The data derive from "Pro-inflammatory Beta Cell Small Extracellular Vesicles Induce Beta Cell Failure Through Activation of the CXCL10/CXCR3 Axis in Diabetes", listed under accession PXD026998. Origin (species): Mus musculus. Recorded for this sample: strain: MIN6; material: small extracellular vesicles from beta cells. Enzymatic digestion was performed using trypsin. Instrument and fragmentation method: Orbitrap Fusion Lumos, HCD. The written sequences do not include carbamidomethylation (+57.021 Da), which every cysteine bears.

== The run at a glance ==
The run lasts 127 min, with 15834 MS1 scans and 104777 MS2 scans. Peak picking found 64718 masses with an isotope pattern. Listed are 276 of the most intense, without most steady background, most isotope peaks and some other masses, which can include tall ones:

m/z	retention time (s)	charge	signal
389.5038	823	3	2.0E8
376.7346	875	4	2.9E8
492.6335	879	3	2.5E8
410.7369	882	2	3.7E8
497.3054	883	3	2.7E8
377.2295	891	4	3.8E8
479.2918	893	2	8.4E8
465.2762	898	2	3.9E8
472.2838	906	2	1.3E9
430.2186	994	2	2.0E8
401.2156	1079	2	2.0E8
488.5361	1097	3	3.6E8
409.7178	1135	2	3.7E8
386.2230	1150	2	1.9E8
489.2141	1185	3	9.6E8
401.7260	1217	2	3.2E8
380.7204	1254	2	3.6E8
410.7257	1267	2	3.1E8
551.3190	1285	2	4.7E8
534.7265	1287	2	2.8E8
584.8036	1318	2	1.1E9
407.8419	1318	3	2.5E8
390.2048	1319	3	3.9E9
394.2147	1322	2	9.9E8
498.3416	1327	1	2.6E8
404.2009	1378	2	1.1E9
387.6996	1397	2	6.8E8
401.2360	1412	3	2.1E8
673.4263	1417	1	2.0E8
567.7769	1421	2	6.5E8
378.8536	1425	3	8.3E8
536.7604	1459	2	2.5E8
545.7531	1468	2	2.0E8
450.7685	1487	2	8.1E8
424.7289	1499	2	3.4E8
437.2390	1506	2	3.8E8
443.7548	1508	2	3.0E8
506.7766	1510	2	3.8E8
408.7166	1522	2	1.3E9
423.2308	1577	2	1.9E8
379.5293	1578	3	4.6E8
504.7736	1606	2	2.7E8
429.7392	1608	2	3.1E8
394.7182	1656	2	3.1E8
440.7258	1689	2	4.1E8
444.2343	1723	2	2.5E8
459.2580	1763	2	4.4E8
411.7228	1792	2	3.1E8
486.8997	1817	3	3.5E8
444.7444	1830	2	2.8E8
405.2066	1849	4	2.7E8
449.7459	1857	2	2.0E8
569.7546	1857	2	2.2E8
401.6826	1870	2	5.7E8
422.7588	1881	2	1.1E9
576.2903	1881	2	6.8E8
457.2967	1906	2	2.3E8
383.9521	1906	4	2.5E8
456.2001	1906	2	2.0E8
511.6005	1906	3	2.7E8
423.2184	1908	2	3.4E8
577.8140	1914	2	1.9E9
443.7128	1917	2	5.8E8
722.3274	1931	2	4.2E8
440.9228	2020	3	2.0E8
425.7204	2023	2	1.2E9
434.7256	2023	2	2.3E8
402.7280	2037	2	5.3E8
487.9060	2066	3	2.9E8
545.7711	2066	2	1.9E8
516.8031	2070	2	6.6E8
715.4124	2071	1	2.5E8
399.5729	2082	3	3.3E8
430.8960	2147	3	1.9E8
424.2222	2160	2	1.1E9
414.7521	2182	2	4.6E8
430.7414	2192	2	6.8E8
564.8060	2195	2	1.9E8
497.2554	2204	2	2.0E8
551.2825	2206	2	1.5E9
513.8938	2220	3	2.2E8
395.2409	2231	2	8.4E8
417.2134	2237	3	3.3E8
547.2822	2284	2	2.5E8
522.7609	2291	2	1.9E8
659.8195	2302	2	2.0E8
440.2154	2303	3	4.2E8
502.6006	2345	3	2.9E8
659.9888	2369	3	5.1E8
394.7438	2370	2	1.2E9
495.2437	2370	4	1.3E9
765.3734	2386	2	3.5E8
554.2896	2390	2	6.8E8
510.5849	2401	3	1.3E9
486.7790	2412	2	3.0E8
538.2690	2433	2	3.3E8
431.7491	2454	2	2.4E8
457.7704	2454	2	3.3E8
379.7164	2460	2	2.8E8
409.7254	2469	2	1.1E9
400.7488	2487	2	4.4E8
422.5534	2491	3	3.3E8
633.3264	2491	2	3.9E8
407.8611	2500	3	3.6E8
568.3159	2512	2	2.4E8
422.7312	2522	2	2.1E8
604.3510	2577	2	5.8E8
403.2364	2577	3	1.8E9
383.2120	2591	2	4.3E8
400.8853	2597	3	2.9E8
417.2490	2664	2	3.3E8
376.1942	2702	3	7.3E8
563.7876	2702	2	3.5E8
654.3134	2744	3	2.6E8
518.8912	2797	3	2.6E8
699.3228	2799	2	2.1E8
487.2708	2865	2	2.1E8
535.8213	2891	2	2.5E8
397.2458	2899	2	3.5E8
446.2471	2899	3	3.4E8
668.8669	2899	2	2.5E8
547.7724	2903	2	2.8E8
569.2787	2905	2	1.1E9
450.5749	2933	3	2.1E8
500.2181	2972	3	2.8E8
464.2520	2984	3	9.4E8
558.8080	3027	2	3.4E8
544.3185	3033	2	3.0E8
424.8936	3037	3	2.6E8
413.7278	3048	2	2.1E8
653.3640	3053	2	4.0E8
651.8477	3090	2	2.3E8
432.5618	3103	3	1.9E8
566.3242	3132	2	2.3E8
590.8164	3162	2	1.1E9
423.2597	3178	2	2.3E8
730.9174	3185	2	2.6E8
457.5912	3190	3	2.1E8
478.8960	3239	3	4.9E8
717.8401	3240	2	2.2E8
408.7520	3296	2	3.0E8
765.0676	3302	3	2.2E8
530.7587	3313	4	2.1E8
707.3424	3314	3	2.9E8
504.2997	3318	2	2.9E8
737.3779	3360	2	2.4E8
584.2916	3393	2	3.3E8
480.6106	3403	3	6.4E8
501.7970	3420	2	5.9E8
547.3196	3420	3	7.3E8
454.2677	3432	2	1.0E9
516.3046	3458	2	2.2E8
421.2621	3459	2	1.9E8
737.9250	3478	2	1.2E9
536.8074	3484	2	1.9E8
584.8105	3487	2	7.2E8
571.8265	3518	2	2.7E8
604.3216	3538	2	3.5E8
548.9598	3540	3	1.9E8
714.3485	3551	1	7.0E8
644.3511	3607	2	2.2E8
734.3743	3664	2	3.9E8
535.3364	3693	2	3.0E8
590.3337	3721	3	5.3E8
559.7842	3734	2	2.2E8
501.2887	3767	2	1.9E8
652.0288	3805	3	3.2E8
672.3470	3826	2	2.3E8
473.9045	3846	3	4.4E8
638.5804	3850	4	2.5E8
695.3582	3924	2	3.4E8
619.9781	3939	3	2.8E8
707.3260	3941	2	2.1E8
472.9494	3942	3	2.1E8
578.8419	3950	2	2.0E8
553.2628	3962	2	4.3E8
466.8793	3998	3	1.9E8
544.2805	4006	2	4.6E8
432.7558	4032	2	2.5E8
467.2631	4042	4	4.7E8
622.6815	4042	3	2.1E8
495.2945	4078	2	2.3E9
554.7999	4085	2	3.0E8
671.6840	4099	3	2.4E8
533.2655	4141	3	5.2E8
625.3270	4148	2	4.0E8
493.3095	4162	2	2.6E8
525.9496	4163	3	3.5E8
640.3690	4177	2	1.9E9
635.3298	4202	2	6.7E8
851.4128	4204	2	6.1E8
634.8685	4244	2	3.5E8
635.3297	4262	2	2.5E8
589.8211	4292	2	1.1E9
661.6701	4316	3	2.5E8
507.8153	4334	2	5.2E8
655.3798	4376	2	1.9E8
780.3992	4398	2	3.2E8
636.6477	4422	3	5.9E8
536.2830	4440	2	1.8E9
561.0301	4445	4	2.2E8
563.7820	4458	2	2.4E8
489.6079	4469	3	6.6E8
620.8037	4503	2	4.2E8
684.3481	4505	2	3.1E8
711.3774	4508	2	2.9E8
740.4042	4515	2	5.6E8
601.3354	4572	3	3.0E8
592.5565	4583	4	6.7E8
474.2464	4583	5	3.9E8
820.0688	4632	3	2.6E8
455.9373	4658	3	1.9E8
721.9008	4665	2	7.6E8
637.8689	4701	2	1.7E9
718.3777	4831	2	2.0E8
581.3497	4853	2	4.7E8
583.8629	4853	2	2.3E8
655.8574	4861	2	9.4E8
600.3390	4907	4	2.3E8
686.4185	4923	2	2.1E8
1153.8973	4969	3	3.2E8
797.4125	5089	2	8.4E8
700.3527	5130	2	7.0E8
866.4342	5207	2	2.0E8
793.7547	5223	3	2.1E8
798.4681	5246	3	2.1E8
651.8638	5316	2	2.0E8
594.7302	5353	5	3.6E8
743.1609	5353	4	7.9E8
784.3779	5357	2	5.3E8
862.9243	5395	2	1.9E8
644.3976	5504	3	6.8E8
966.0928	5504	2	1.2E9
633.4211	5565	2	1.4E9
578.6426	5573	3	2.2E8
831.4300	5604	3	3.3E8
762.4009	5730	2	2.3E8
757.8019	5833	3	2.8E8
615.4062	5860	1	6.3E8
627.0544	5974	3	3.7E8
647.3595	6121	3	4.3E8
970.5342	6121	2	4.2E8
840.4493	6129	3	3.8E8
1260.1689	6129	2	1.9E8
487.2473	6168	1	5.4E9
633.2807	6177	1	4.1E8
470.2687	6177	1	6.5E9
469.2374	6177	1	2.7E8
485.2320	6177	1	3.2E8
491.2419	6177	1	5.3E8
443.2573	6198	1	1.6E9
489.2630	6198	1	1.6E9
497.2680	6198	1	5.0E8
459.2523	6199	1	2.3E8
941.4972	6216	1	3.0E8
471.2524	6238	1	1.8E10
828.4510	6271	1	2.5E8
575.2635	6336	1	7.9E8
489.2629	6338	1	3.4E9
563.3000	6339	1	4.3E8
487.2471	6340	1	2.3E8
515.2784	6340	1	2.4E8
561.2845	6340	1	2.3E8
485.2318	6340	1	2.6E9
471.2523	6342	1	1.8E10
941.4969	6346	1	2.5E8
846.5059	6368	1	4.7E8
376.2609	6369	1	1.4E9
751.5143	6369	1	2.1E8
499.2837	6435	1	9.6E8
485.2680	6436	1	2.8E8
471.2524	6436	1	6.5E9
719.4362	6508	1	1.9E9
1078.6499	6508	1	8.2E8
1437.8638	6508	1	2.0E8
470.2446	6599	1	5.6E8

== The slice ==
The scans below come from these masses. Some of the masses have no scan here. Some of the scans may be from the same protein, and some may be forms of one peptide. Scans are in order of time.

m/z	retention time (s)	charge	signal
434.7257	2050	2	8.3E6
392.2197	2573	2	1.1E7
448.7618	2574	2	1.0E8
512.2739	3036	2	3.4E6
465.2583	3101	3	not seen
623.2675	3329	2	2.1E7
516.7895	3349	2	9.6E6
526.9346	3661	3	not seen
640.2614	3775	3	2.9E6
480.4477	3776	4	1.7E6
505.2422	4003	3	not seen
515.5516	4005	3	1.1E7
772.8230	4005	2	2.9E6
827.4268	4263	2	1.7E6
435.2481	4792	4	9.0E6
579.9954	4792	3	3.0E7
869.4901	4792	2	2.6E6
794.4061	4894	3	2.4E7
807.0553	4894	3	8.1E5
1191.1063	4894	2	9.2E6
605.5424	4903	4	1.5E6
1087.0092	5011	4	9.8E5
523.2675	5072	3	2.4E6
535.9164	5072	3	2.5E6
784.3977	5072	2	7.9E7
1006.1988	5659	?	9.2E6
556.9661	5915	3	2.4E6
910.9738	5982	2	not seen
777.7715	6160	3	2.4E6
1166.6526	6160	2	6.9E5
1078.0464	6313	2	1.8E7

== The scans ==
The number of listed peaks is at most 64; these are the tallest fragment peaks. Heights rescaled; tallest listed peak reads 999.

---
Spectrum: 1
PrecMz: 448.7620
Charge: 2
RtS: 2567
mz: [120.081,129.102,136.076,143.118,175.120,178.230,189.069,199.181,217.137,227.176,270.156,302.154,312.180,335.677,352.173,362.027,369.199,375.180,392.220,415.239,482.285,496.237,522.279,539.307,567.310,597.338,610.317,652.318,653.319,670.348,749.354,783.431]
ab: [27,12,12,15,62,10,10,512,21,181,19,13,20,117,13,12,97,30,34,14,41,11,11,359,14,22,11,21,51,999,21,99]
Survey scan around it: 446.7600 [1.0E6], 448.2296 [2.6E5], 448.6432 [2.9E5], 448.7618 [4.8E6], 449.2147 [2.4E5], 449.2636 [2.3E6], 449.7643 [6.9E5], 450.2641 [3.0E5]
Peptide call: LIMGIGHR (0.99)
Interpreted peaks:
* 175.120 = y(1)
* 312.180 = y(2)
* 369.199 = y(3)
* 482.285 = y(4)
* 539.307 = y(5)
* 270.156 = y(5) 2+
* 670.348 = y(6)
* 335.677 = y(6) 2+
* 783.431 = y(7)
* 392.220 = y(7) 2+
* 227.176 = b(2)
* 415.239 = b(4)
* 352.173 = y(3)-NH3
* 522.279 = y(5)-NH3
* 653.319 = y(6)-NH3
* 199.181 = a(2)
* 189.069 = int MG
* 302.154 = int IMG

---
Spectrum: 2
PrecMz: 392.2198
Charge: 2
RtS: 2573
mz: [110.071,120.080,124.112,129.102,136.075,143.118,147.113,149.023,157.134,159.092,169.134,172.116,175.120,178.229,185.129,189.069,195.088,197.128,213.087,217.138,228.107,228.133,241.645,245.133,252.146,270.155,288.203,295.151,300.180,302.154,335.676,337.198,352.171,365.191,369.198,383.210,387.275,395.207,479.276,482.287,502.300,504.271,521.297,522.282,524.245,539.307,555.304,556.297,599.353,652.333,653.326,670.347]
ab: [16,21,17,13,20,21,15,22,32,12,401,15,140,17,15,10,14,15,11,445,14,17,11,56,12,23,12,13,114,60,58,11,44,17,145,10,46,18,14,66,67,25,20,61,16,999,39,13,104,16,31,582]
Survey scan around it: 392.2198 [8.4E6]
Against scan 1, the neutral mass is about 113.08 Da lighter. The two peak together, so the shorter may have broken off the longer in the ion source. The peaks in common include scan 1's y(1), y(3), y(4), y(5), y(5) 2+, y(6) and y(6) 2+. Moved by the same mass: that scan's b(4) to 302.154 (b(3) here).
Peptide call: IMGIGHR (0.98)
Interpreted peaks:
* 175.120 = y(1)
* 369.198 = y(3)
* 482.287 = y(4)
* 241.645 = y(4) 2+
* 539.307 = y(5)
* 270.155 = y(5) 2+
* 670.347 = y(6)
* 335.676 = y(6) 2+
* 245.133 = b(2)
* 302.154 = b(3)
* 295.151 = y(2)-NH3
* 352.171 = y(3)-NH3
* 522.282 = y(5)-NH3
* 653.326 = y(6)-NH3
* 217.138 = a(2)
* 383.210 = precursor-H2O 2+
* 189.069 = int MG
* 195.088 = int GH
* 228.133 = int GIG
* 365.191 = int GIGH
* 110.071 = Imm-H

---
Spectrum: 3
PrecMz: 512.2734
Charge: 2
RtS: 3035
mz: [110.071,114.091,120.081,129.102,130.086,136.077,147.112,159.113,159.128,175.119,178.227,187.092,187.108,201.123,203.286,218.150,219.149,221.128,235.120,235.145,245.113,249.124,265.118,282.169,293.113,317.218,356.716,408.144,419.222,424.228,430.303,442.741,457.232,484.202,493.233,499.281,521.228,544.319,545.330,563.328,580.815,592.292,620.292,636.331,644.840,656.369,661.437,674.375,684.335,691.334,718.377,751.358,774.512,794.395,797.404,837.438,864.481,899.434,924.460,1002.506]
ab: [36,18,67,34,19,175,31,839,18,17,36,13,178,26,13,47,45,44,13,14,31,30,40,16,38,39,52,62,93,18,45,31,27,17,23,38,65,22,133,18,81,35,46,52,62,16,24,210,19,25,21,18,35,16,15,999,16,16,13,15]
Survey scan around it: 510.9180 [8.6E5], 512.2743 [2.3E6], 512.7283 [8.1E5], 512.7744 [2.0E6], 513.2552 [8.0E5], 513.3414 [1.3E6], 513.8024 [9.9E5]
Peptide call: SVYEDLVAK (0.99)
Interpreted peaks:
* 147.112 = y(1)
* 218.150 = y(2)
* 317.218 = y(3)
* 430.303 = y(4)
* 545.330 = y(5)
* 674.375 = y(6)
* 837.438 = y(7)
* 419.222 = y(7) 2+
* 187.108 = b(2)
* 129.102 = y(1)-H2O
* 130.086 = y(1)-NH3
* 201.123 = y(2)-NH3
* 656.369 = y(6)-H2O
* 159.113 = a(2)
* 265.118 = int YE-CO
* 293.113 = int YE
* 457.232 = int EDLV
* 521.228 = int YEDL
* 136.077 = Imm-Y

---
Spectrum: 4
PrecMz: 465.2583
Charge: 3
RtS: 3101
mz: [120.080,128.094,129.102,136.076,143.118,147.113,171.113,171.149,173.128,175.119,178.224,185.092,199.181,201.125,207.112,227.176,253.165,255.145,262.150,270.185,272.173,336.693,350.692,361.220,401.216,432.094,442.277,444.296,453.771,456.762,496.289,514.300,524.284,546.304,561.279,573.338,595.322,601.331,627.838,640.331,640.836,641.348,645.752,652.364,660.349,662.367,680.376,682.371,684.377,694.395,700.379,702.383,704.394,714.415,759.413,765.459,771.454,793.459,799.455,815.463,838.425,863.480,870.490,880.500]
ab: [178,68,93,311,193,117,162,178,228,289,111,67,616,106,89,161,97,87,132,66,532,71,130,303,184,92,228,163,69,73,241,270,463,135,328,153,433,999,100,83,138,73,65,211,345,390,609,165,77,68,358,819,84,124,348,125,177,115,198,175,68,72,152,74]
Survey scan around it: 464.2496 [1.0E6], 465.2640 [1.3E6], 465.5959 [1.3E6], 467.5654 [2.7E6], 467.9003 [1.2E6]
Peptide call: (+26)-LYRPGSVAYVSR (0.75)
Interpreted peaks:
* 175.119 = y(1)
* 262.150 = y(2)
* 361.220 = y(3)
* 524.284 = y(4)
* 595.322 = y(5)
* 694.395 = y(6)
* 838.425 = y(8)
* 546.304 = y(10) 2+
* 627.838 = y(11) 2+
* 700.379 = b(6)
* 350.692 = b(6) 2+
* 799.455 = b(7)
* 870.490 = b(8)
* 682.371 = b(6)-H2O
* 601.331 = b(11)-H2O 2+
* 771.454 = a(7)
* 136.076 = Imm-Y

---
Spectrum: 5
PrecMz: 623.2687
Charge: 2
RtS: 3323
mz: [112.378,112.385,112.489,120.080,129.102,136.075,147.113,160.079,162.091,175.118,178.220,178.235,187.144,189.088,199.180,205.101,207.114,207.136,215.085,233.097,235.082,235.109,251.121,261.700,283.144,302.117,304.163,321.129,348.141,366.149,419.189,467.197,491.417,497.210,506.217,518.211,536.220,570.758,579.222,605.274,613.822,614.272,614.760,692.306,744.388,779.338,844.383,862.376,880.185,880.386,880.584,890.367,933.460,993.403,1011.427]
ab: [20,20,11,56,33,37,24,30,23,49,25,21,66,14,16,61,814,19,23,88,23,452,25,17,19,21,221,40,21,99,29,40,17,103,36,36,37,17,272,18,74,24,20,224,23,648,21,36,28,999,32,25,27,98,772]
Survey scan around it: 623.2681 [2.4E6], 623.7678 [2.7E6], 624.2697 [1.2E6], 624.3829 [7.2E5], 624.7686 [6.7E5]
Peptide call: SFMTSICDER (0.99)
Interpreted peaks:
* 175.118 = y(1)
* 304.163 = y(2)
* 419.189 = y(3)
* 579.222 = y(4)
* 692.306 = y(5)
* 779.338 = y(6)
* 880.386 = y(7)
* 1011.427 = y(8)
* 506.217 = y(8) 2+
* 235.109 = b(2)
* 366.149 = b(3)
* 467.197 = b(4)
* 862.376 = y(7)-H2O
* 497.210 = y(8)-H2O 2+
* 348.141 = b(3)-H2O
* 536.220 = b(5)-H2O
* 207.114 = a(2)
* 614.760 = precursor-NH3 2+
* 189.088 = int TS
* 205.101 = int MT-CO
* 215.085 = int MT-H2O
* 233.097 = int MT
* 120.080 = Imm-F

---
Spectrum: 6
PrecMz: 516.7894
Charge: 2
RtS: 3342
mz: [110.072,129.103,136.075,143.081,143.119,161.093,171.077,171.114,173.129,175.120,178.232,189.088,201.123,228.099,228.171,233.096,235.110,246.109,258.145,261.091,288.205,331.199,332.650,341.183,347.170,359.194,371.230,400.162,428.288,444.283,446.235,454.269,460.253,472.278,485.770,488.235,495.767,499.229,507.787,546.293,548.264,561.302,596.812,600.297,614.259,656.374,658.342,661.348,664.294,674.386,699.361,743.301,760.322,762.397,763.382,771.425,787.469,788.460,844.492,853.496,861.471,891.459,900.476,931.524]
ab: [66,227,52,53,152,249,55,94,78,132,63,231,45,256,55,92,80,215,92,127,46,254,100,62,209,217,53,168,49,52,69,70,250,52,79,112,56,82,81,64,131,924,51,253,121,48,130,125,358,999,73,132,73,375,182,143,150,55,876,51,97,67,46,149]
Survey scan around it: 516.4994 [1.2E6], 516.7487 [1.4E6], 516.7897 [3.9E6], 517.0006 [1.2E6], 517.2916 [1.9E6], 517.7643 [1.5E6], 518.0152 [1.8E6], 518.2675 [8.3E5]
Peptide call: TSGLLTIGDR (0.99)
Interpreted peaks:
* 175.120 = y(1)
* 347.170 = y(3)
* 460.253 = y(4)
* 561.302 = y(5)
* 674.386 = y(6)
* 787.469 = y(7)
* 844.492 = y(8)
* 931.524 = y(9)
* 189.088 = b(2)
* 246.109 = b(3)
* 359.194 = b(4)
* 472.278 = b(5)
* 656.374 = y(6)-H2O
* 171.077 = b(2)-H2O
* 228.099 = b(3)-H2O
* 341.183 = b(4)-H2O
* 454.269 = b(5)-H2O
* 161.093 = a(2)
* 331.199 = a(4)
* 444.283 = a(5)
* 507.787 = precursor-H2O 2+
* 143.119 = int GL-CO
* 171.114 = int GL
* 258.145 = int SGL
* 371.230 = int SGLL

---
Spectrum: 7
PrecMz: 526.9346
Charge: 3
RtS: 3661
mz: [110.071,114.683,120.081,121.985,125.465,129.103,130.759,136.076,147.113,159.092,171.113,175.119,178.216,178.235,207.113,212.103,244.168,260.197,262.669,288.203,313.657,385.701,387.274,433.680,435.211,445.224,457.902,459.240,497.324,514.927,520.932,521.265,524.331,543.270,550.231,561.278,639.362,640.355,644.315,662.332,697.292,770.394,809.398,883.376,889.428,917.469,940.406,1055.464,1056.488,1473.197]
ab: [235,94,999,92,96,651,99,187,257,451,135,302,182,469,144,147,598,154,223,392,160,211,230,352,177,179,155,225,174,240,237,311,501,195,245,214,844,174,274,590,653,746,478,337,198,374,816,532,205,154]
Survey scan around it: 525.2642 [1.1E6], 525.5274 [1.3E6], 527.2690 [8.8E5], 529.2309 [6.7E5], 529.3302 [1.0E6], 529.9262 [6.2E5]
Peptide call: RYPGSTFMDHVLR (0.99)
Interpreted peaks:
* 175.119 = y(1)
* 288.203 = y(2)
* 387.274 = y(3)
* 524.331 = y(4)
* 262.669 = y(4) 2+
* 639.362 = y(5)
* 770.394 = y(6)
* 385.701 = y(6) 2+
* 917.469 = y(7)
* 459.240 = y(7) 2+
* 561.278 = b(5)
* 662.332 = b(6)
* 809.398 = b(7)
* 1055.464 = b(9)
* 543.270 = b(5)-H2O
* 644.315 = b(6)-H2O
* 520.932 = precursor-H2O 3+
* 521.265 = precursor-NH3 3+
* 110.071 = Imm-H
* 120.081 = Imm-F
* 136.076 = Imm-Y

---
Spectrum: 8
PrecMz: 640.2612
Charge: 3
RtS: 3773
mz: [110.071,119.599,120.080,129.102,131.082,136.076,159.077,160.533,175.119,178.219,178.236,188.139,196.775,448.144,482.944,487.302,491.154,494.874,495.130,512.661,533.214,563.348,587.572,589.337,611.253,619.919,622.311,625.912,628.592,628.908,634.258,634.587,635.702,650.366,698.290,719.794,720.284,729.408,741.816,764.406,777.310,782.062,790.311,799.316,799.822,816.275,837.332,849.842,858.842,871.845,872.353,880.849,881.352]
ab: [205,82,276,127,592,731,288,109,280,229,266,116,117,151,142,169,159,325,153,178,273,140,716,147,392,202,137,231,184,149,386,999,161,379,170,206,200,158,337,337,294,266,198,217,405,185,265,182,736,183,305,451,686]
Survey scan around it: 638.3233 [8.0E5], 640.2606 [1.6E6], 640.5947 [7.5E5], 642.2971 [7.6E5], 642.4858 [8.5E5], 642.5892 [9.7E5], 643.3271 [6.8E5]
Peptide call: SAYDSTMETMNYAQIR plus a calcium ion in place of two protons (+37.947 Da), site not determined (0.90)
Interpreted peaks:
* 175.119 = y(1)
* 487.302 = y(4)
* 650.366 = y(5)
* 764.406 = y(6)
* 698.290 = y(11) 2+
* 741.816 = y(12) 2+
* 799.316 = y(13) 2+
* 533.214 = y(13) 3+
* 880.849 = y(14) 2+
* 587.572 = y(14) 3+
* 611.253 = y(15) 3+
* 159.077 = b(2)
* 790.311 = y(13)-H2O 2+
* 871.845 = y(14)-H2O 2+
* 872.353 = y(14)-NH3 2+
* 131.082 = a(2)
* 634.258 = precursor-H2O 3+
* 634.587 = precursor-NH3 3+
* 136.076 = Imm-Y
* 799.822 = y(13) 2+ M+1
* 881.352 = y(14) 2+ M+1

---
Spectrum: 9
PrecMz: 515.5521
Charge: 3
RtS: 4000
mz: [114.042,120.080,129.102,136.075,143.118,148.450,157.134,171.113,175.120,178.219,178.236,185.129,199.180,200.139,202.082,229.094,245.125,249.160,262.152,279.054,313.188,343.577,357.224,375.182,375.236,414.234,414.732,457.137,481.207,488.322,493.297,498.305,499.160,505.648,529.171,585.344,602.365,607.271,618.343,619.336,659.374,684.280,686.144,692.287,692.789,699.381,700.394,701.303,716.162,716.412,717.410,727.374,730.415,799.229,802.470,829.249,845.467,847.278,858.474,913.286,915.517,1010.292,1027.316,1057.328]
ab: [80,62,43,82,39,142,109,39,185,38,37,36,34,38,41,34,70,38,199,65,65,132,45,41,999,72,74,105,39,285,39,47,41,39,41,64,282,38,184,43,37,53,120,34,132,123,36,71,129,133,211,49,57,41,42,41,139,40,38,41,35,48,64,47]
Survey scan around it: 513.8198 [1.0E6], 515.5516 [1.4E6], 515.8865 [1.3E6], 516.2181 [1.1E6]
Peptide call: SGGMSNELNNIISR plus an iron(III) ion in place of three protons (+52.911 Da), site not determined (0.90)
Interpreted peaks:
* 175.120 = y(1)
* 262.152 = y(2)
* 375.236 = y(3)
* 488.322 = y(4)
* 602.365 = y(5)
* 716.412 = y(6)
* 202.082 = b(3)
* 716.162 = b(7)
* 829.249 = b(8)
* 1057.328 = b(10)
* 245.125 = y(2)-NH3
* 357.224 = y(3)-H2O
* 585.344 = y(5)-NH3
* 699.381 = y(6)-NH3
* 692.287 = y(12)-NH3 2+
* 229.094 = int NN

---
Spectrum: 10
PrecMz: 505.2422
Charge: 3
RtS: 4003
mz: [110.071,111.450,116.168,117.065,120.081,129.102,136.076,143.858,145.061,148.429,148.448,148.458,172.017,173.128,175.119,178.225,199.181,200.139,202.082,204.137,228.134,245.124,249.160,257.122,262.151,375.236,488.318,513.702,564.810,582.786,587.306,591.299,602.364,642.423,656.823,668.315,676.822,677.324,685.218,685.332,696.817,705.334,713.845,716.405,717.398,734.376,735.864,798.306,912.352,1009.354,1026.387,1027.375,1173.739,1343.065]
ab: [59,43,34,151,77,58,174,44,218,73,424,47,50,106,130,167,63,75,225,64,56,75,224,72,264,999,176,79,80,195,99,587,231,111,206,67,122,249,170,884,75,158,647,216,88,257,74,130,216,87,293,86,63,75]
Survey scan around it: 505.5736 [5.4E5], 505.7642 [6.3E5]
Relative to scan 9, the neutral mass is about 30.93 Da lighter. Recurring here: that scan's b(3), y(1), y(2), y(3), y(4), y(5) and y(6). Shifted by that mass: scan 9's b(7) to 685.218, b(8) to 798.306, b(10) to 1026.387.
Peptide call: SGGMSNELNNIISR with a sodium ion in place of a proton (+21.982 Da); the site is not settled (0.90)
Interpreted peaks:
* 175.119 = y(1)
* 262.151 = y(2)
* 375.236 = y(3)
* 488.318 = y(4)
* 602.364 = y(5)
* 716.405 = y(6)
* 591.299 = y(10) 2+
* 656.823 = y(11) 2+
* 685.332 = y(12) 2+
* 713.845 = y(13) 2+
* 145.061 = b(2)
* 202.082 = b(3)
* 685.218 = b(7)
* 798.306 = b(8)
* 912.352 = b(9)
* 1026.387 = b(10)
* 245.124 = y(2)-NH3
* 582.786 = y(10)-NH3 2+
* 676.822 = y(12)-NH3 2+
* 705.334 = y(13)-NH3 2+
* 1009.354 = b(10)-NH3
* 117.065 = a(2)
* 200.139 = int LN-CO
* 228.134 = int LN

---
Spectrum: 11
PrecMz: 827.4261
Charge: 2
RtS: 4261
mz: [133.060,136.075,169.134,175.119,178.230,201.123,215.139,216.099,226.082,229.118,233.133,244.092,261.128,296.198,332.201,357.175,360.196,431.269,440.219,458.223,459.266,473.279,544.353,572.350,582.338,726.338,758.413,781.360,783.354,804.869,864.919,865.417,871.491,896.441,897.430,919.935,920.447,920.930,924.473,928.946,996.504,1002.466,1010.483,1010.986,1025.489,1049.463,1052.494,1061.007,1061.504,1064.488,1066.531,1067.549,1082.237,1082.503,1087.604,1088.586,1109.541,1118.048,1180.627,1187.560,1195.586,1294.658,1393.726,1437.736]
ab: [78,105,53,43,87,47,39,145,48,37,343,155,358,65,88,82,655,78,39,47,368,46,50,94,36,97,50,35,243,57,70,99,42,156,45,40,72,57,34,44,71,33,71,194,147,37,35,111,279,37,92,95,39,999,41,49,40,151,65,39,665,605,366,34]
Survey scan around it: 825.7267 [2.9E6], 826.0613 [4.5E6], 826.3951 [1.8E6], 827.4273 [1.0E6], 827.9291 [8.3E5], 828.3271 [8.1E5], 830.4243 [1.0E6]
Peptide call: M(ox)IVVLGEIGGTEEYK (0.99)
Interpreted peaks:
* 726.338 = y(6)
* 783.354 = y(7)
* 896.441 = y(8)
* 1025.489 = y(9)
* 1082.503 = y(10)
* 1195.586 = y(11)
* 1294.658 = y(12)
* 1393.726 = y(13)
* 261.128 = b(2)
* 360.196 = b(3)
* 459.266 = b(4)
* 572.350 = b(5)
* 758.413 = b(7)
* 871.491 = b(8)
* 1064.488 = y(10)-H2O
* 296.198 = b(3)-CH4SO
* 233.133 = a(2)
* 332.201 = a(3)
* 431.269 = a(4)
* 544.353 = a(5)
* 216.099 = int GGT
* 357.175 = int GEIG
* 136.075 = Imm-Y

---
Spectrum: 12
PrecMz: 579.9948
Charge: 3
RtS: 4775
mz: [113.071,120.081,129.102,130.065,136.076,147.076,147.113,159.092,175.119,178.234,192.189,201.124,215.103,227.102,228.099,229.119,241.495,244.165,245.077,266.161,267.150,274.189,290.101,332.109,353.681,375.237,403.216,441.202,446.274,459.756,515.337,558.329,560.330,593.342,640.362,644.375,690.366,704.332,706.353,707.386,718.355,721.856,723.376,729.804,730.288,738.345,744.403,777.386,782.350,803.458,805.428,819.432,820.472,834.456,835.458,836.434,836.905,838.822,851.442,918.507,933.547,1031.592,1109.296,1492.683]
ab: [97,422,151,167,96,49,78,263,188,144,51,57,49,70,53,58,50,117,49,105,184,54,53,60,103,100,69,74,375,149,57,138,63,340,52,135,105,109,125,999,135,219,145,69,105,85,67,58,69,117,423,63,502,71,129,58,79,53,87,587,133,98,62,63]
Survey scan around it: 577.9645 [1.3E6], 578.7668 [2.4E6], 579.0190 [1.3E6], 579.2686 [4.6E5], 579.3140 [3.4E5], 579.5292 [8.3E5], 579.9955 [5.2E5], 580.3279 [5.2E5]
Peptide call: KHPEVDVLINFASLR (0.99)
Interpreted peaks:
* 175.119 = y(1)
* 375.237 = y(3)
* 446.274 = y(4)
* 593.342 = y(5)
* 707.386 = y(6)
* 820.472 = y(7)
* 933.547 = y(8)
* 266.161 = b(2)
* 706.353 = b(6)
* 353.681 = b(6) 2+
* 805.428 = b(7)
* 403.216 = b(7) 2+
* 918.507 = b(8)
* 459.756 = b(8) 2+
* 1031.592 = b(9)
* 690.366 = y(6)-NH3
* 201.124 = int SL
* 215.103 = int VD
* 227.102 = int PE
* 229.119 = int EV
* 441.202 = int PEVD
* 120.081 = Imm-F

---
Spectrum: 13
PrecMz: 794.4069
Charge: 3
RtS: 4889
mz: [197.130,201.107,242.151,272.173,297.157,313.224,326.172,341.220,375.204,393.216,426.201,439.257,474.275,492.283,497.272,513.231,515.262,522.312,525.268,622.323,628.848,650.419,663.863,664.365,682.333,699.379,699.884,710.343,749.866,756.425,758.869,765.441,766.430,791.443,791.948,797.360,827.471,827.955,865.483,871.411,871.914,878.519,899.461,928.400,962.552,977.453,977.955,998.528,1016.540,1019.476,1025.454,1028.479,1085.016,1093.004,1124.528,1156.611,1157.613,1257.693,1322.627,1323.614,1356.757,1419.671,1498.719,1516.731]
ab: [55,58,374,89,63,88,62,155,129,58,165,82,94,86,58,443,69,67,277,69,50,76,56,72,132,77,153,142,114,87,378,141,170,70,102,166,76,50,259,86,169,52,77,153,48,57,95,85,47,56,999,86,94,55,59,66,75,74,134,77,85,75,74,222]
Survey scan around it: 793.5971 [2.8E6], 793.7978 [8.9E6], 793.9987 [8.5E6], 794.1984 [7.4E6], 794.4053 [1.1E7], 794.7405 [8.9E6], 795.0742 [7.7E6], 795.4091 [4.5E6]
Peptide call: GAIVPAQEVPPPTVPMDYSWAR (0.90)
Interpreted peaks:
* 682.333 = y(5)
* 797.360 = y(6)
* 928.400 = y(7)
* 1025.454 = y(8)
* 513.231 = y(8) 2+
* 1124.528 = y(9)
* 1322.627 = y(11)
* 1419.671 = y(12)
* 710.343 = y(12) 2+
* 1516.731 = y(13)
* 758.869 = y(13) 2+
* 242.151 = b(3)
* 341.220 = b(4)
* 865.483 = b(9)
* 1257.693 = b(13)
* 1356.757 = b(14)
* 1498.719 = y(13)-H2O
* 749.866 = y(13)-H2O 2+
* 313.224 = a(4)
* 197.130 = int VP
* 297.157 = int PAQ
* 326.172 = int EVP
* 393.216 = int PPPT
* 426.201 = int PAQE
* 492.283 = int PPPTV
* 525.268 = int PAQEV
* 622.323 = int PAQEVP

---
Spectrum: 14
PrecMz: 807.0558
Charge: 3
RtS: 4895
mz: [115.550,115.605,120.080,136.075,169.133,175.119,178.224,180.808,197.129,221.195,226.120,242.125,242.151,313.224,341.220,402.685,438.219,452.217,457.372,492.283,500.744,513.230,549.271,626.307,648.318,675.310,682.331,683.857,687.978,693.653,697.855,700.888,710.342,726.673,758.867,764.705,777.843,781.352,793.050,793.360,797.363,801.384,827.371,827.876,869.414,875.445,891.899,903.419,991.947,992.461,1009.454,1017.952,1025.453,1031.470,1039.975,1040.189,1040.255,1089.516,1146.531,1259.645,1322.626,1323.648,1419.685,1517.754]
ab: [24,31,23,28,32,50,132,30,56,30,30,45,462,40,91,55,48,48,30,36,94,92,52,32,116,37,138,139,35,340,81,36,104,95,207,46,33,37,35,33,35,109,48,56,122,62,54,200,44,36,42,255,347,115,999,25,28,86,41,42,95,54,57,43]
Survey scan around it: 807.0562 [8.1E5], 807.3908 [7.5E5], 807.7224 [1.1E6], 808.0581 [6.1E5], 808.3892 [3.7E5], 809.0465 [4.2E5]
Peptide call: GAIVPAQEVPPPTVPMDYSWAR with a calcium ion in place of two protons (+37.947 Da); the site is not settled (0.40)
Interpreted peaks:
* 175.119 = y(1)
* 682.331 = y(5)
* 797.363 = y(6)
* 1025.453 = y(8)
* 513.230 = y(8) 2+
* 1322.626 = y(11)
* 1419.685 = y(12)
* 710.342 = y(12) 2+
* 758.867 = y(13) 2+
* 891.899 = y(15) 2+
* 1039.975 = y(18) 2+
* 1089.516 = y(19) 2+
* 726.673 = y(19) 3+
* 242.151 = b(3)
* 341.220 = b(4)
* 903.419 = b(9)
* 1031.470 = y(18)-NH3 2+
* 313.224 = a(4)
* 801.384 = precursor-NH3 3+
* 169.133 = int VP-CO
* 197.129 = int VP
* 492.283 = int PPPTV
* 136.075 = Imm-Y

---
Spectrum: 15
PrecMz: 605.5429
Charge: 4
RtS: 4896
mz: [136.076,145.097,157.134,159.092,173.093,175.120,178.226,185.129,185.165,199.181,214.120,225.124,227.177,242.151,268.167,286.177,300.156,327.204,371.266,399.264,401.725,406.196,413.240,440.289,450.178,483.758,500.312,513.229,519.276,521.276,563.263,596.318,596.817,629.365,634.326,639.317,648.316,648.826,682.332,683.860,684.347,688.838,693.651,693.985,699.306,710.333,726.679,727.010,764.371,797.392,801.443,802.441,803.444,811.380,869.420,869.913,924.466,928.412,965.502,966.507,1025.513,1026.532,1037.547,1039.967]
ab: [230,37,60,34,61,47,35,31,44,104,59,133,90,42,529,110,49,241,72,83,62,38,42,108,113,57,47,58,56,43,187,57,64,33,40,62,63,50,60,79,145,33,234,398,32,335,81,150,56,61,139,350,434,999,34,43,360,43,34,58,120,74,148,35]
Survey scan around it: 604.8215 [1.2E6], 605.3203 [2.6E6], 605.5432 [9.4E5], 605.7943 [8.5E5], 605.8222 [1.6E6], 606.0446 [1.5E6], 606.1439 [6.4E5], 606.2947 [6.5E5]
Peptide call: GAIVPAQEVPPPTVPMDYSWAR plus a calcium ion in place of two protons (+37.947 Da), site not determined (0.40)
Interpreted peaks:
* 175.120 = y(1)
* 519.276 = y(4)
* 682.332 = y(5)
* 928.412 = y(7)
* 513.229 = y(8) 2+
* 710.333 = y(12) 2+
* 1039.967 = y(18) 2+
* 242.151 = b(3)
* 136.076 = Imm-Y
* 159.092 = Imm-W

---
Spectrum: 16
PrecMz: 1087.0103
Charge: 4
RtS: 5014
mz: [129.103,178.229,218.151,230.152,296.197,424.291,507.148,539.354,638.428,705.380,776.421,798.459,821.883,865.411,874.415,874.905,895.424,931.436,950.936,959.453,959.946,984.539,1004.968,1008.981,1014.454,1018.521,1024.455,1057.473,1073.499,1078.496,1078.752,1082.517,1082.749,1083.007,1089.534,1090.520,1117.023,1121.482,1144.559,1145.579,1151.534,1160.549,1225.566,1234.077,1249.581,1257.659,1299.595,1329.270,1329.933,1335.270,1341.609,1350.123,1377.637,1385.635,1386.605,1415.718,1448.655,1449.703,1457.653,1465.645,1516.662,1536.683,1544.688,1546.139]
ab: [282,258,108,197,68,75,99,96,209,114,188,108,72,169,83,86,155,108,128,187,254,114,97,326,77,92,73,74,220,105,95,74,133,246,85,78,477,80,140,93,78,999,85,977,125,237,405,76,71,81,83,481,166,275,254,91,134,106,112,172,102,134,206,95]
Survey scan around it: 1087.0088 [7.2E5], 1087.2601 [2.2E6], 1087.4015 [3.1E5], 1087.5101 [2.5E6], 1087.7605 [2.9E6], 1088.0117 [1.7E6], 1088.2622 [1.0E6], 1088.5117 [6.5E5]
Peptide call: LTKPVVCWCIGTCATMFSSEVQFGHAGACANQASETAVAK (0.99)
Interpreted peaks:
* 218.151 = y(2)
* 705.380 = y(7)
* 776.421 = y(8)
* 1018.521 = y(10)
* 1089.534 = y(11)
* 1249.581 = y(12)
* 1377.637 = y(14)
* 1448.655 = y(15)
* 821.883 = y(17) 2+
* 895.424 = y(18) 2+
* 959.453 = y(19) 2+
* 1008.981 = y(20) 2+
* 1073.499 = y(21) 2+
* 1117.023 = y(22) 2+
* 1160.549 = y(23) 2+
* 1234.077 = y(24) 2+
* 1299.595 = y(25) 2+
* 1350.123 = y(26) 2+
* 1385.635 = y(27) 2+
* 1465.645 = y(28) 2+
* 1544.688 = y(30) 2+
* 539.354 = b(5)
* 638.428 = b(6)
* 798.459 = b(7)
* 984.539 = b(8)
* 1144.559 = b(9)
* 1257.659 = b(10)
* 1415.718 = b(12)
* 874.415 = b(15) 2+
* 129.103 = y(1)-H2O
* 950.936 = y(19)-NH3 2+
* 1151.534 = y(23)-H2O 2+
* 1225.566 = y(24)-NH3 2+
* 1341.609 = y(26)-NH3 2+
* 865.411 = b(15)-H2O 2+
* 931.436 = b(16)-NH3 2+
* 1004.968 = b(17)-NH3 2+
* 1082.517 = precursor-H2O 4+
* 1082.749 = precursor-NH3 4+
* 230.152 = int TK
* 296.197 = int PVV
* 424.291 = int KPVV
* 507.148 = int CWC
* 1083.007 = precursor-NH3 4+ M+1

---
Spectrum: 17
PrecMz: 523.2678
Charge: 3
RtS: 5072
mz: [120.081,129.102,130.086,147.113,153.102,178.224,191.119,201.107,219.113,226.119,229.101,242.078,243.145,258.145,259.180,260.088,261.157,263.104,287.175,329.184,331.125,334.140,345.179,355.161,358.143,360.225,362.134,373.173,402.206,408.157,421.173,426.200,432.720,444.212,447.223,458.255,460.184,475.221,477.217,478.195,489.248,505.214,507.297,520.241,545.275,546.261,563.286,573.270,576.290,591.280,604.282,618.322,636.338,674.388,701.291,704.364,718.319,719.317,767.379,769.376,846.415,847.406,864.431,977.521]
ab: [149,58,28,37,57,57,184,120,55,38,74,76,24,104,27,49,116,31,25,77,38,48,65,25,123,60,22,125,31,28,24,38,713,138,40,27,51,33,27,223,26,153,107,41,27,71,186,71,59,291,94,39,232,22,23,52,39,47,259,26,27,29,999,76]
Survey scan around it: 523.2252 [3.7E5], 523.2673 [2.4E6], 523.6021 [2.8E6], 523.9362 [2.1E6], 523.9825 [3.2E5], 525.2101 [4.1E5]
Peptide call: AFDSGIIPMEFVNK (0.99)
Interpreted peaks:
* 147.113 = y(1)
* 261.157 = y(2)
* 360.225 = y(3)
* 507.297 = y(4)
* 636.338 = y(5)
* 767.379 = y(6)
* 864.431 = y(7)
* 432.720 = y(7) 2+
* 977.521 = y(8)
* 219.113 = b(2)
* 334.140 = b(3)
* 421.173 = b(4)
* 478.195 = b(5)
* 591.280 = b(6)
* 704.364 = b(7)
* 129.102 = y(1)-H2O
* 130.086 = y(1)-NH3
* 243.145 = y(2)-H2O
* 618.322 = y(5)-H2O
* 846.415 = y(7)-H2O
* 847.406 = y(7)-NH3
* 460.184 = b(5)-H2O
* 573.270 = b(6)-H2O
* 191.119 = a(2)
* 563.286 = a(6)
* 201.107 = int PM-CO
* 229.101 = int PM
* 242.078 = int DSG-H2O
* 258.145 = int SGI
* 260.088 = int DSG
* 263.104 = int FD
* 358.143 = int PME
* 373.173 = int DSGI
* 505.214 = int PMEF
* 604.282 = int PMEFV
* 120.081 = Imm-F

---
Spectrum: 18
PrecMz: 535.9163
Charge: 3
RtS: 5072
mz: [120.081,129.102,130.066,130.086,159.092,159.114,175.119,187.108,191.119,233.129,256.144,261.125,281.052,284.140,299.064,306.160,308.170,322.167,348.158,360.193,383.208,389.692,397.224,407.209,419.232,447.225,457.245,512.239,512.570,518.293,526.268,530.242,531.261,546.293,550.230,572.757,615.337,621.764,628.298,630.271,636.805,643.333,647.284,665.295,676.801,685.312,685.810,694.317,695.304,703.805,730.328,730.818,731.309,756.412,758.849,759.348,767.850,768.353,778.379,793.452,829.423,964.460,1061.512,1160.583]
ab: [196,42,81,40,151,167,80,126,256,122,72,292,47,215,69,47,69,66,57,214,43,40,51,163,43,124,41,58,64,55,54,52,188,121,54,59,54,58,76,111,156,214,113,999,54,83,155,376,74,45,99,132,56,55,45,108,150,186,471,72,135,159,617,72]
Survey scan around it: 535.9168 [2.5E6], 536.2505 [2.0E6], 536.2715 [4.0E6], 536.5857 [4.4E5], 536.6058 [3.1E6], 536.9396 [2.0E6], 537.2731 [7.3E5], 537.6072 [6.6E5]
Peptide call: AFDSGIIPMEFVNK and a calcium ion in place of two protons (+37.947 Da), position not fixed by the fragments (0.25) or EGHGSSSFDRELER (0.05)
The fragments do not clearly separate these candidates.
Interpreted peaks (best match):
* 636.805 = y(11) 2+
* 694.317 = y(12) 2+
* 767.850 = y(13) 2+
* 512.239 = y(13) 3+
* 129.102 = y(1)-H2O
* 130.086 = y(1)-NH3
* 628.298 = y(11)-NH3 2+
* 685.312 = y(12)-H2O 2+
* 685.810 = y(12)-NH3 2+
* 758.849 = y(13)-H2O 2+
* 759.348 = y(13)-NH3 2+
* 191.119 = a(2)
* 530.242 = precursor-NH3 3+
* 120.081 = Imm-F
* 512.570 = y(13) 3+ M+1
* 768.353 = y(13) 2+ M+1

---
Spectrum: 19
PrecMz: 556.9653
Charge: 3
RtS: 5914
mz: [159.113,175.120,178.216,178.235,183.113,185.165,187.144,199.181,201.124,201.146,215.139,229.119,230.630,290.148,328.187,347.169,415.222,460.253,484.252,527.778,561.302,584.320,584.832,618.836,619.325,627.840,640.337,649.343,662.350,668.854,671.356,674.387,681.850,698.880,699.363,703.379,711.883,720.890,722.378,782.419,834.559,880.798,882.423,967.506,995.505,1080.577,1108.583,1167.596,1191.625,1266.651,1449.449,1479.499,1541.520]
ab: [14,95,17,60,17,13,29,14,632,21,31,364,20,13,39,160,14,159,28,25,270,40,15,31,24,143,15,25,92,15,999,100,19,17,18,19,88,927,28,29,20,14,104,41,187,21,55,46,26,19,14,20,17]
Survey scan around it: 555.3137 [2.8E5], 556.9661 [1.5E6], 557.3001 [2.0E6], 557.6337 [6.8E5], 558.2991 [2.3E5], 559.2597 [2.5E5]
Peptide call: not identified

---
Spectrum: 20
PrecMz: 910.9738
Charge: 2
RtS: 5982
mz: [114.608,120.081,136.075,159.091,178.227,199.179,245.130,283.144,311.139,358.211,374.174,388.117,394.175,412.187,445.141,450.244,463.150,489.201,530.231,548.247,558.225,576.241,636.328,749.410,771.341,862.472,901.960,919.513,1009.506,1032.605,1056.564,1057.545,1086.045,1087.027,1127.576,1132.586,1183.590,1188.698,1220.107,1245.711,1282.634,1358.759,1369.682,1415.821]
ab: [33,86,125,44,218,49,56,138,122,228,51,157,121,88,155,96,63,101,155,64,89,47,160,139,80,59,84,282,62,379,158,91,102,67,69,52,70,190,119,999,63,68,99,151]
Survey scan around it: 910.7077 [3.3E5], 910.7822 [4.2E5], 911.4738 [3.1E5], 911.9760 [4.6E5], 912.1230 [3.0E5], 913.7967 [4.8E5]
Peptide call: EEM(ox)GIGGVLGLLWFQR (0.99)
Interpreted peaks:
* 450.244 = y(3)
* 636.328 = y(4)
* 749.410 = y(5)
* 919.513 = y(7)
* 1032.605 = y(8)
* 1188.698 = y(10)
* 1245.711 = y(11)
* 1415.821 = y(13)
* 463.150 = b(4)
* 576.241 = b(5)
* 388.117 = b(3)-H2O
* 445.141 = b(4)-H2O
* 558.225 = b(5)-H2O
* 771.341 = b(8)-H2O
* 901.960 = precursor-H2O 2+
* 120.081 = Imm-F
* 159.091 = Imm-W

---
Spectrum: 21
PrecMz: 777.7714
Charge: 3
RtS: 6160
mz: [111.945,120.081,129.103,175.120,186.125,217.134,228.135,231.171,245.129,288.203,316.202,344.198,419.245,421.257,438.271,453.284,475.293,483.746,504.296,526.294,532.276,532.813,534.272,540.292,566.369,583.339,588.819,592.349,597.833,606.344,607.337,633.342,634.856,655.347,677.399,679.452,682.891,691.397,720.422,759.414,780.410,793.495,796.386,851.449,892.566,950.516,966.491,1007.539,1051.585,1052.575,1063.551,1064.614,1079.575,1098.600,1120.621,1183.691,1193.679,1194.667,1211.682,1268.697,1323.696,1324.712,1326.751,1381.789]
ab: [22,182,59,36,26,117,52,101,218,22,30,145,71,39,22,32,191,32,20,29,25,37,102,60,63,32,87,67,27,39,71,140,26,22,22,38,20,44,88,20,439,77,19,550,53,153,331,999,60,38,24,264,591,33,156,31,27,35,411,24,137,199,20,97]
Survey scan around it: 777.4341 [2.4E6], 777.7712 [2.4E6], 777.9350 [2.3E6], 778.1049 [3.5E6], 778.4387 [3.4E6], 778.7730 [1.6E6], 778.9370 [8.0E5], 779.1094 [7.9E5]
Peptide call: KPNLILNVDGFIGVAFVDMLR (0.99)
Interpreted peaks:
* 175.120 = y(1)
* 288.203 = y(2)
* 419.245 = y(3)
* 534.272 = y(4)
* 633.342 = y(5)
* 780.410 = y(6)
* 851.449 = y(7)
* 950.516 = y(8)
* 1007.539 = y(9)
* 1120.621 = y(10)
* 1324.712 = y(12)
* 453.284 = b(4)
* 566.369 = b(5)
* 679.452 = b(6)
* 793.495 = b(7)
* 892.566 = b(8)
* 504.296 = b(9) 2+
* 1064.614 = b(10)
* 532.813 = b(10) 2+
* 1211.682 = b(11)
* 606.344 = b(11) 2+
* 1381.789 = b(13)
* 691.397 = b(13) 2+
* 438.271 = b(8)-NH3 2+
* 1193.679 = b(11)-H2O
* 1194.667 = b(11)-NH3
* 597.833 = b(11)-NH3 2+
* 682.891 = b(13)-NH3 2+
* 1183.691 = a(11)
* 228.135 = int NL
* 120.081 = Imm-F

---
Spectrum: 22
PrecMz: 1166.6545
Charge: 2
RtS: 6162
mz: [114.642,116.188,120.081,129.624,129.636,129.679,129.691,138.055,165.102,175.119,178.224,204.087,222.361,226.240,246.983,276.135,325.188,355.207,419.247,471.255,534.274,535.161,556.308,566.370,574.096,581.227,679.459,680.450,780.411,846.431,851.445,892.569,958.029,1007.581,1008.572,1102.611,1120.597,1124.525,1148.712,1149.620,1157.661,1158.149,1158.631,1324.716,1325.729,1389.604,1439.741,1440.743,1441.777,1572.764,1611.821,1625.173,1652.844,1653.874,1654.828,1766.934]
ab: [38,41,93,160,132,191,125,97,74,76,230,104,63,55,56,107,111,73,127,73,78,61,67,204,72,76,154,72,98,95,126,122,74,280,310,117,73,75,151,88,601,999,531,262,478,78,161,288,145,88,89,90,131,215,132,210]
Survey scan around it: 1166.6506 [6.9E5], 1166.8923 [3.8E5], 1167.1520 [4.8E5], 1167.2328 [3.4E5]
Peptide call: KPNLILNVDGFIGVAFVDMLR isolated at M+1 (0.99)
Interpreted peaks:
* 175.119 = y(1)
* 419.247 = y(3)
* 534.274 = y(4)
* 780.411 = y(6)
* 851.445 = y(7)
* 1120.597 = y(10)
* 1324.716 = y(12)
* 1439.741 = y(13)
* 1652.844 = y(15)
* 566.370 = b(5)
* 679.459 = b(6)
* 892.569 = b(8)
* 1007.581 = b(9)
* 1102.611 = y(10)-H2O
* 325.188 = int PNL
* 120.081 = Imm-F
* 1325.729 = y(12) M+1
* 1440.743 = y(13) M+1

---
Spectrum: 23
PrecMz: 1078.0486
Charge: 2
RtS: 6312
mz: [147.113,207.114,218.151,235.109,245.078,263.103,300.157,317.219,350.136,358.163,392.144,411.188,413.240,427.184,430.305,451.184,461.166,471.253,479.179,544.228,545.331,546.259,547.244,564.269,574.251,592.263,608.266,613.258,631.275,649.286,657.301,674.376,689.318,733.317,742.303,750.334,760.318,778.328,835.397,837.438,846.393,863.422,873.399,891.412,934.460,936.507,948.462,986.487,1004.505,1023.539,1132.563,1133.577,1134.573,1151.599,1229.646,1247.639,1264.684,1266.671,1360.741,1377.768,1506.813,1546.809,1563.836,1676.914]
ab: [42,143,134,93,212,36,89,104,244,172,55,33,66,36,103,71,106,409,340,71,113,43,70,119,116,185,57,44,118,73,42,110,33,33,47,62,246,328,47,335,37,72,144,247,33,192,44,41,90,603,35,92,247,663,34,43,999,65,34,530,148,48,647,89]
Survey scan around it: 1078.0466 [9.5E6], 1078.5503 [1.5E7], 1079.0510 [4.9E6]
Relative to scan 3, this peptide measures about 1131.55 Da heavier. Recurring here: that scan's y(1), y(2), y(3), y(4), y(5), y(6) and y(7).
Peptide call: SFDELGEIIQSVYEDLVAK (0.99)
Interpreted peaks:
* 147.113 = y(1)
* 218.151 = y(2)
* 317.219 = y(3)
* 430.305 = y(4)
* 545.331 = y(5)
* 674.376 = y(6)
* 837.438 = y(7)
* 936.507 = y(8)
* 1023.539 = y(9)
* 1151.599 = y(10)
* 1264.684 = y(11)
* 1377.768 = y(12)
* 1506.813 = y(13)
* 1563.836 = y(14)
* 1676.914 = y(15)
* 235.109 = b(2)
* 350.136 = b(3)
* 479.179 = b(4)
* 592.263 = b(5)
* 649.286 = b(6)
* 778.328 = b(7)
* 891.412 = b(8)
* 1004.505 = b(9)
* 1132.563 = b(10)
* 1134.573 = y(10)-NH3
* 1360.741 = y(12)-NH3
* 1546.809 = y(14)-NH3
* 461.166 = b(4)-H2O
* 574.251 = b(5)-H2O
* 631.275 = b(6)-H2O
* 760.318 = b(7)-H2O
* 873.399 = b(8)-H2O
* 986.487 = b(9)-H2O
* 207.114 = a(2)
* 451.184 = a(4)
* 564.269 = a(5)
* 750.334 = a(7)
* 863.422 = a(8)
* 245.078 = int DE
* 263.103 = int FD
* 300.157 = int ELG
* 358.163 = int DEL
* 392.144 = int FDE
* 413.240 = int LGEI

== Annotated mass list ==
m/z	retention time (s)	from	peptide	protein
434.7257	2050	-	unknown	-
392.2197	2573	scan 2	IMGIGHR	Acly
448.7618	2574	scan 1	LIMGIGHR	Acly
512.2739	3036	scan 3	SVYEDLVAK	Acly
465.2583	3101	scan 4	(+26)-LYRPGSVAYVSR (uncertain)	Acly, if the peptide is right
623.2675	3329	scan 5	SFMTSICDER	Acly
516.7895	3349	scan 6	TSGLLTIGDR	Acly
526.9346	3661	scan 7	RYPGSTFMDHVLR	Acly
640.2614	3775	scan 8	SAYDSTMETMNYAQIR plus a calcium ion in place of two protons (+37.947 Da), site not determined	Acly
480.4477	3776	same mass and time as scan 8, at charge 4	SAYDSTMETMNYAQIR with a calcium ion in place of two protons (+37.947 Da) (unlocalised)	Acly
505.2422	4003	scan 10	SGGMSNELNNIISR, carrying a sodium ion in place of a proton (+21.982 Da) at an undetermined site	Acly
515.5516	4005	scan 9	SGGMSNELNNIISR and an iron(III) ion in place of three protons (+52.911 Da), position not fixed by the fragments	Acly
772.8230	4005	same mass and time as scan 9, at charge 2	SGGMSNELNNIISR and an iron(III) ion in place of three protons (+52.911 Da), position not fixed by the fragments	Acly
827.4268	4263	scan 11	M(ox)IVVLGEIGGTEEYK	Acly
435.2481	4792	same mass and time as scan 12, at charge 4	KHPEVDVLINFASLR	Acly
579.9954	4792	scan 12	KHPEVDVLINFASLR	Acly
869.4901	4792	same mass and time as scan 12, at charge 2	KHPEVDVLINFASLR	Acly
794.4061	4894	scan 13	GAIVPAQEVPPPTVPMDYSWAR	Acly
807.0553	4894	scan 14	GAIVPAQEVPPPTVPMDYSWAR with a calcium ion in place of two protons (+37.947 Da); the site is not settled (only a guess)	Acly, if the peptide is right
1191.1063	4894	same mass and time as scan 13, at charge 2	GAIVPAQEVPPPTVPMDYSWAR	Acly
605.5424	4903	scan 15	GAIVPAQEVPPPTVPMDYSWAR with a calcium ion in place of two protons (+37.947 Da); the site is not settled (only a guess)	Acly, if the peptide is right
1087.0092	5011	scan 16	LTKPVVCWCIGTCATMFSSEVQFGHAGACANQASETAVAK	Acly
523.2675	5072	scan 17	AFDSGIIPMEFVNK	Acly
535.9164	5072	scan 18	AFDSGIIPMEFVNK, carrying a calcium ion in place of two protons (+37.947 Da) at an undetermined site (only a guess)	Acly, if the peptide is right
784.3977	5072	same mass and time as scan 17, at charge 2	AFDSGIIPMEFVNK	Acly
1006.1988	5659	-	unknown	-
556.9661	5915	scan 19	unknown	-
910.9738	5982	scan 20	EEM(ox)GIGGVLGLLWFQR	Acly
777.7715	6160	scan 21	KPNLILNVDGFIGVAFVDMLR	Acly
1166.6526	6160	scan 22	KPNLILNVDGFIGVAFVDMLR isolated at M+1	Acly
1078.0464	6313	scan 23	SFDELGEIIQSVYEDLVAK	Acly

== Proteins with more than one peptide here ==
- Scans 1, 2, 3, 5, 6, 7, 8, 9, 10, 11, 12, 13, 16, 17, 20, 21, 22 and 23: 16 peptides of ATP-citrate synthase (Acly, Q91V92). These scans cover residues 552-582, 653-666, 681-693, 702-716, 726-765, 779-819, 829-838, 855-870, 915-924, 939-952, 959-966 and 1008-1028 of its 1091 residues. Scans 4, 14, 15 and 18 may belong here too.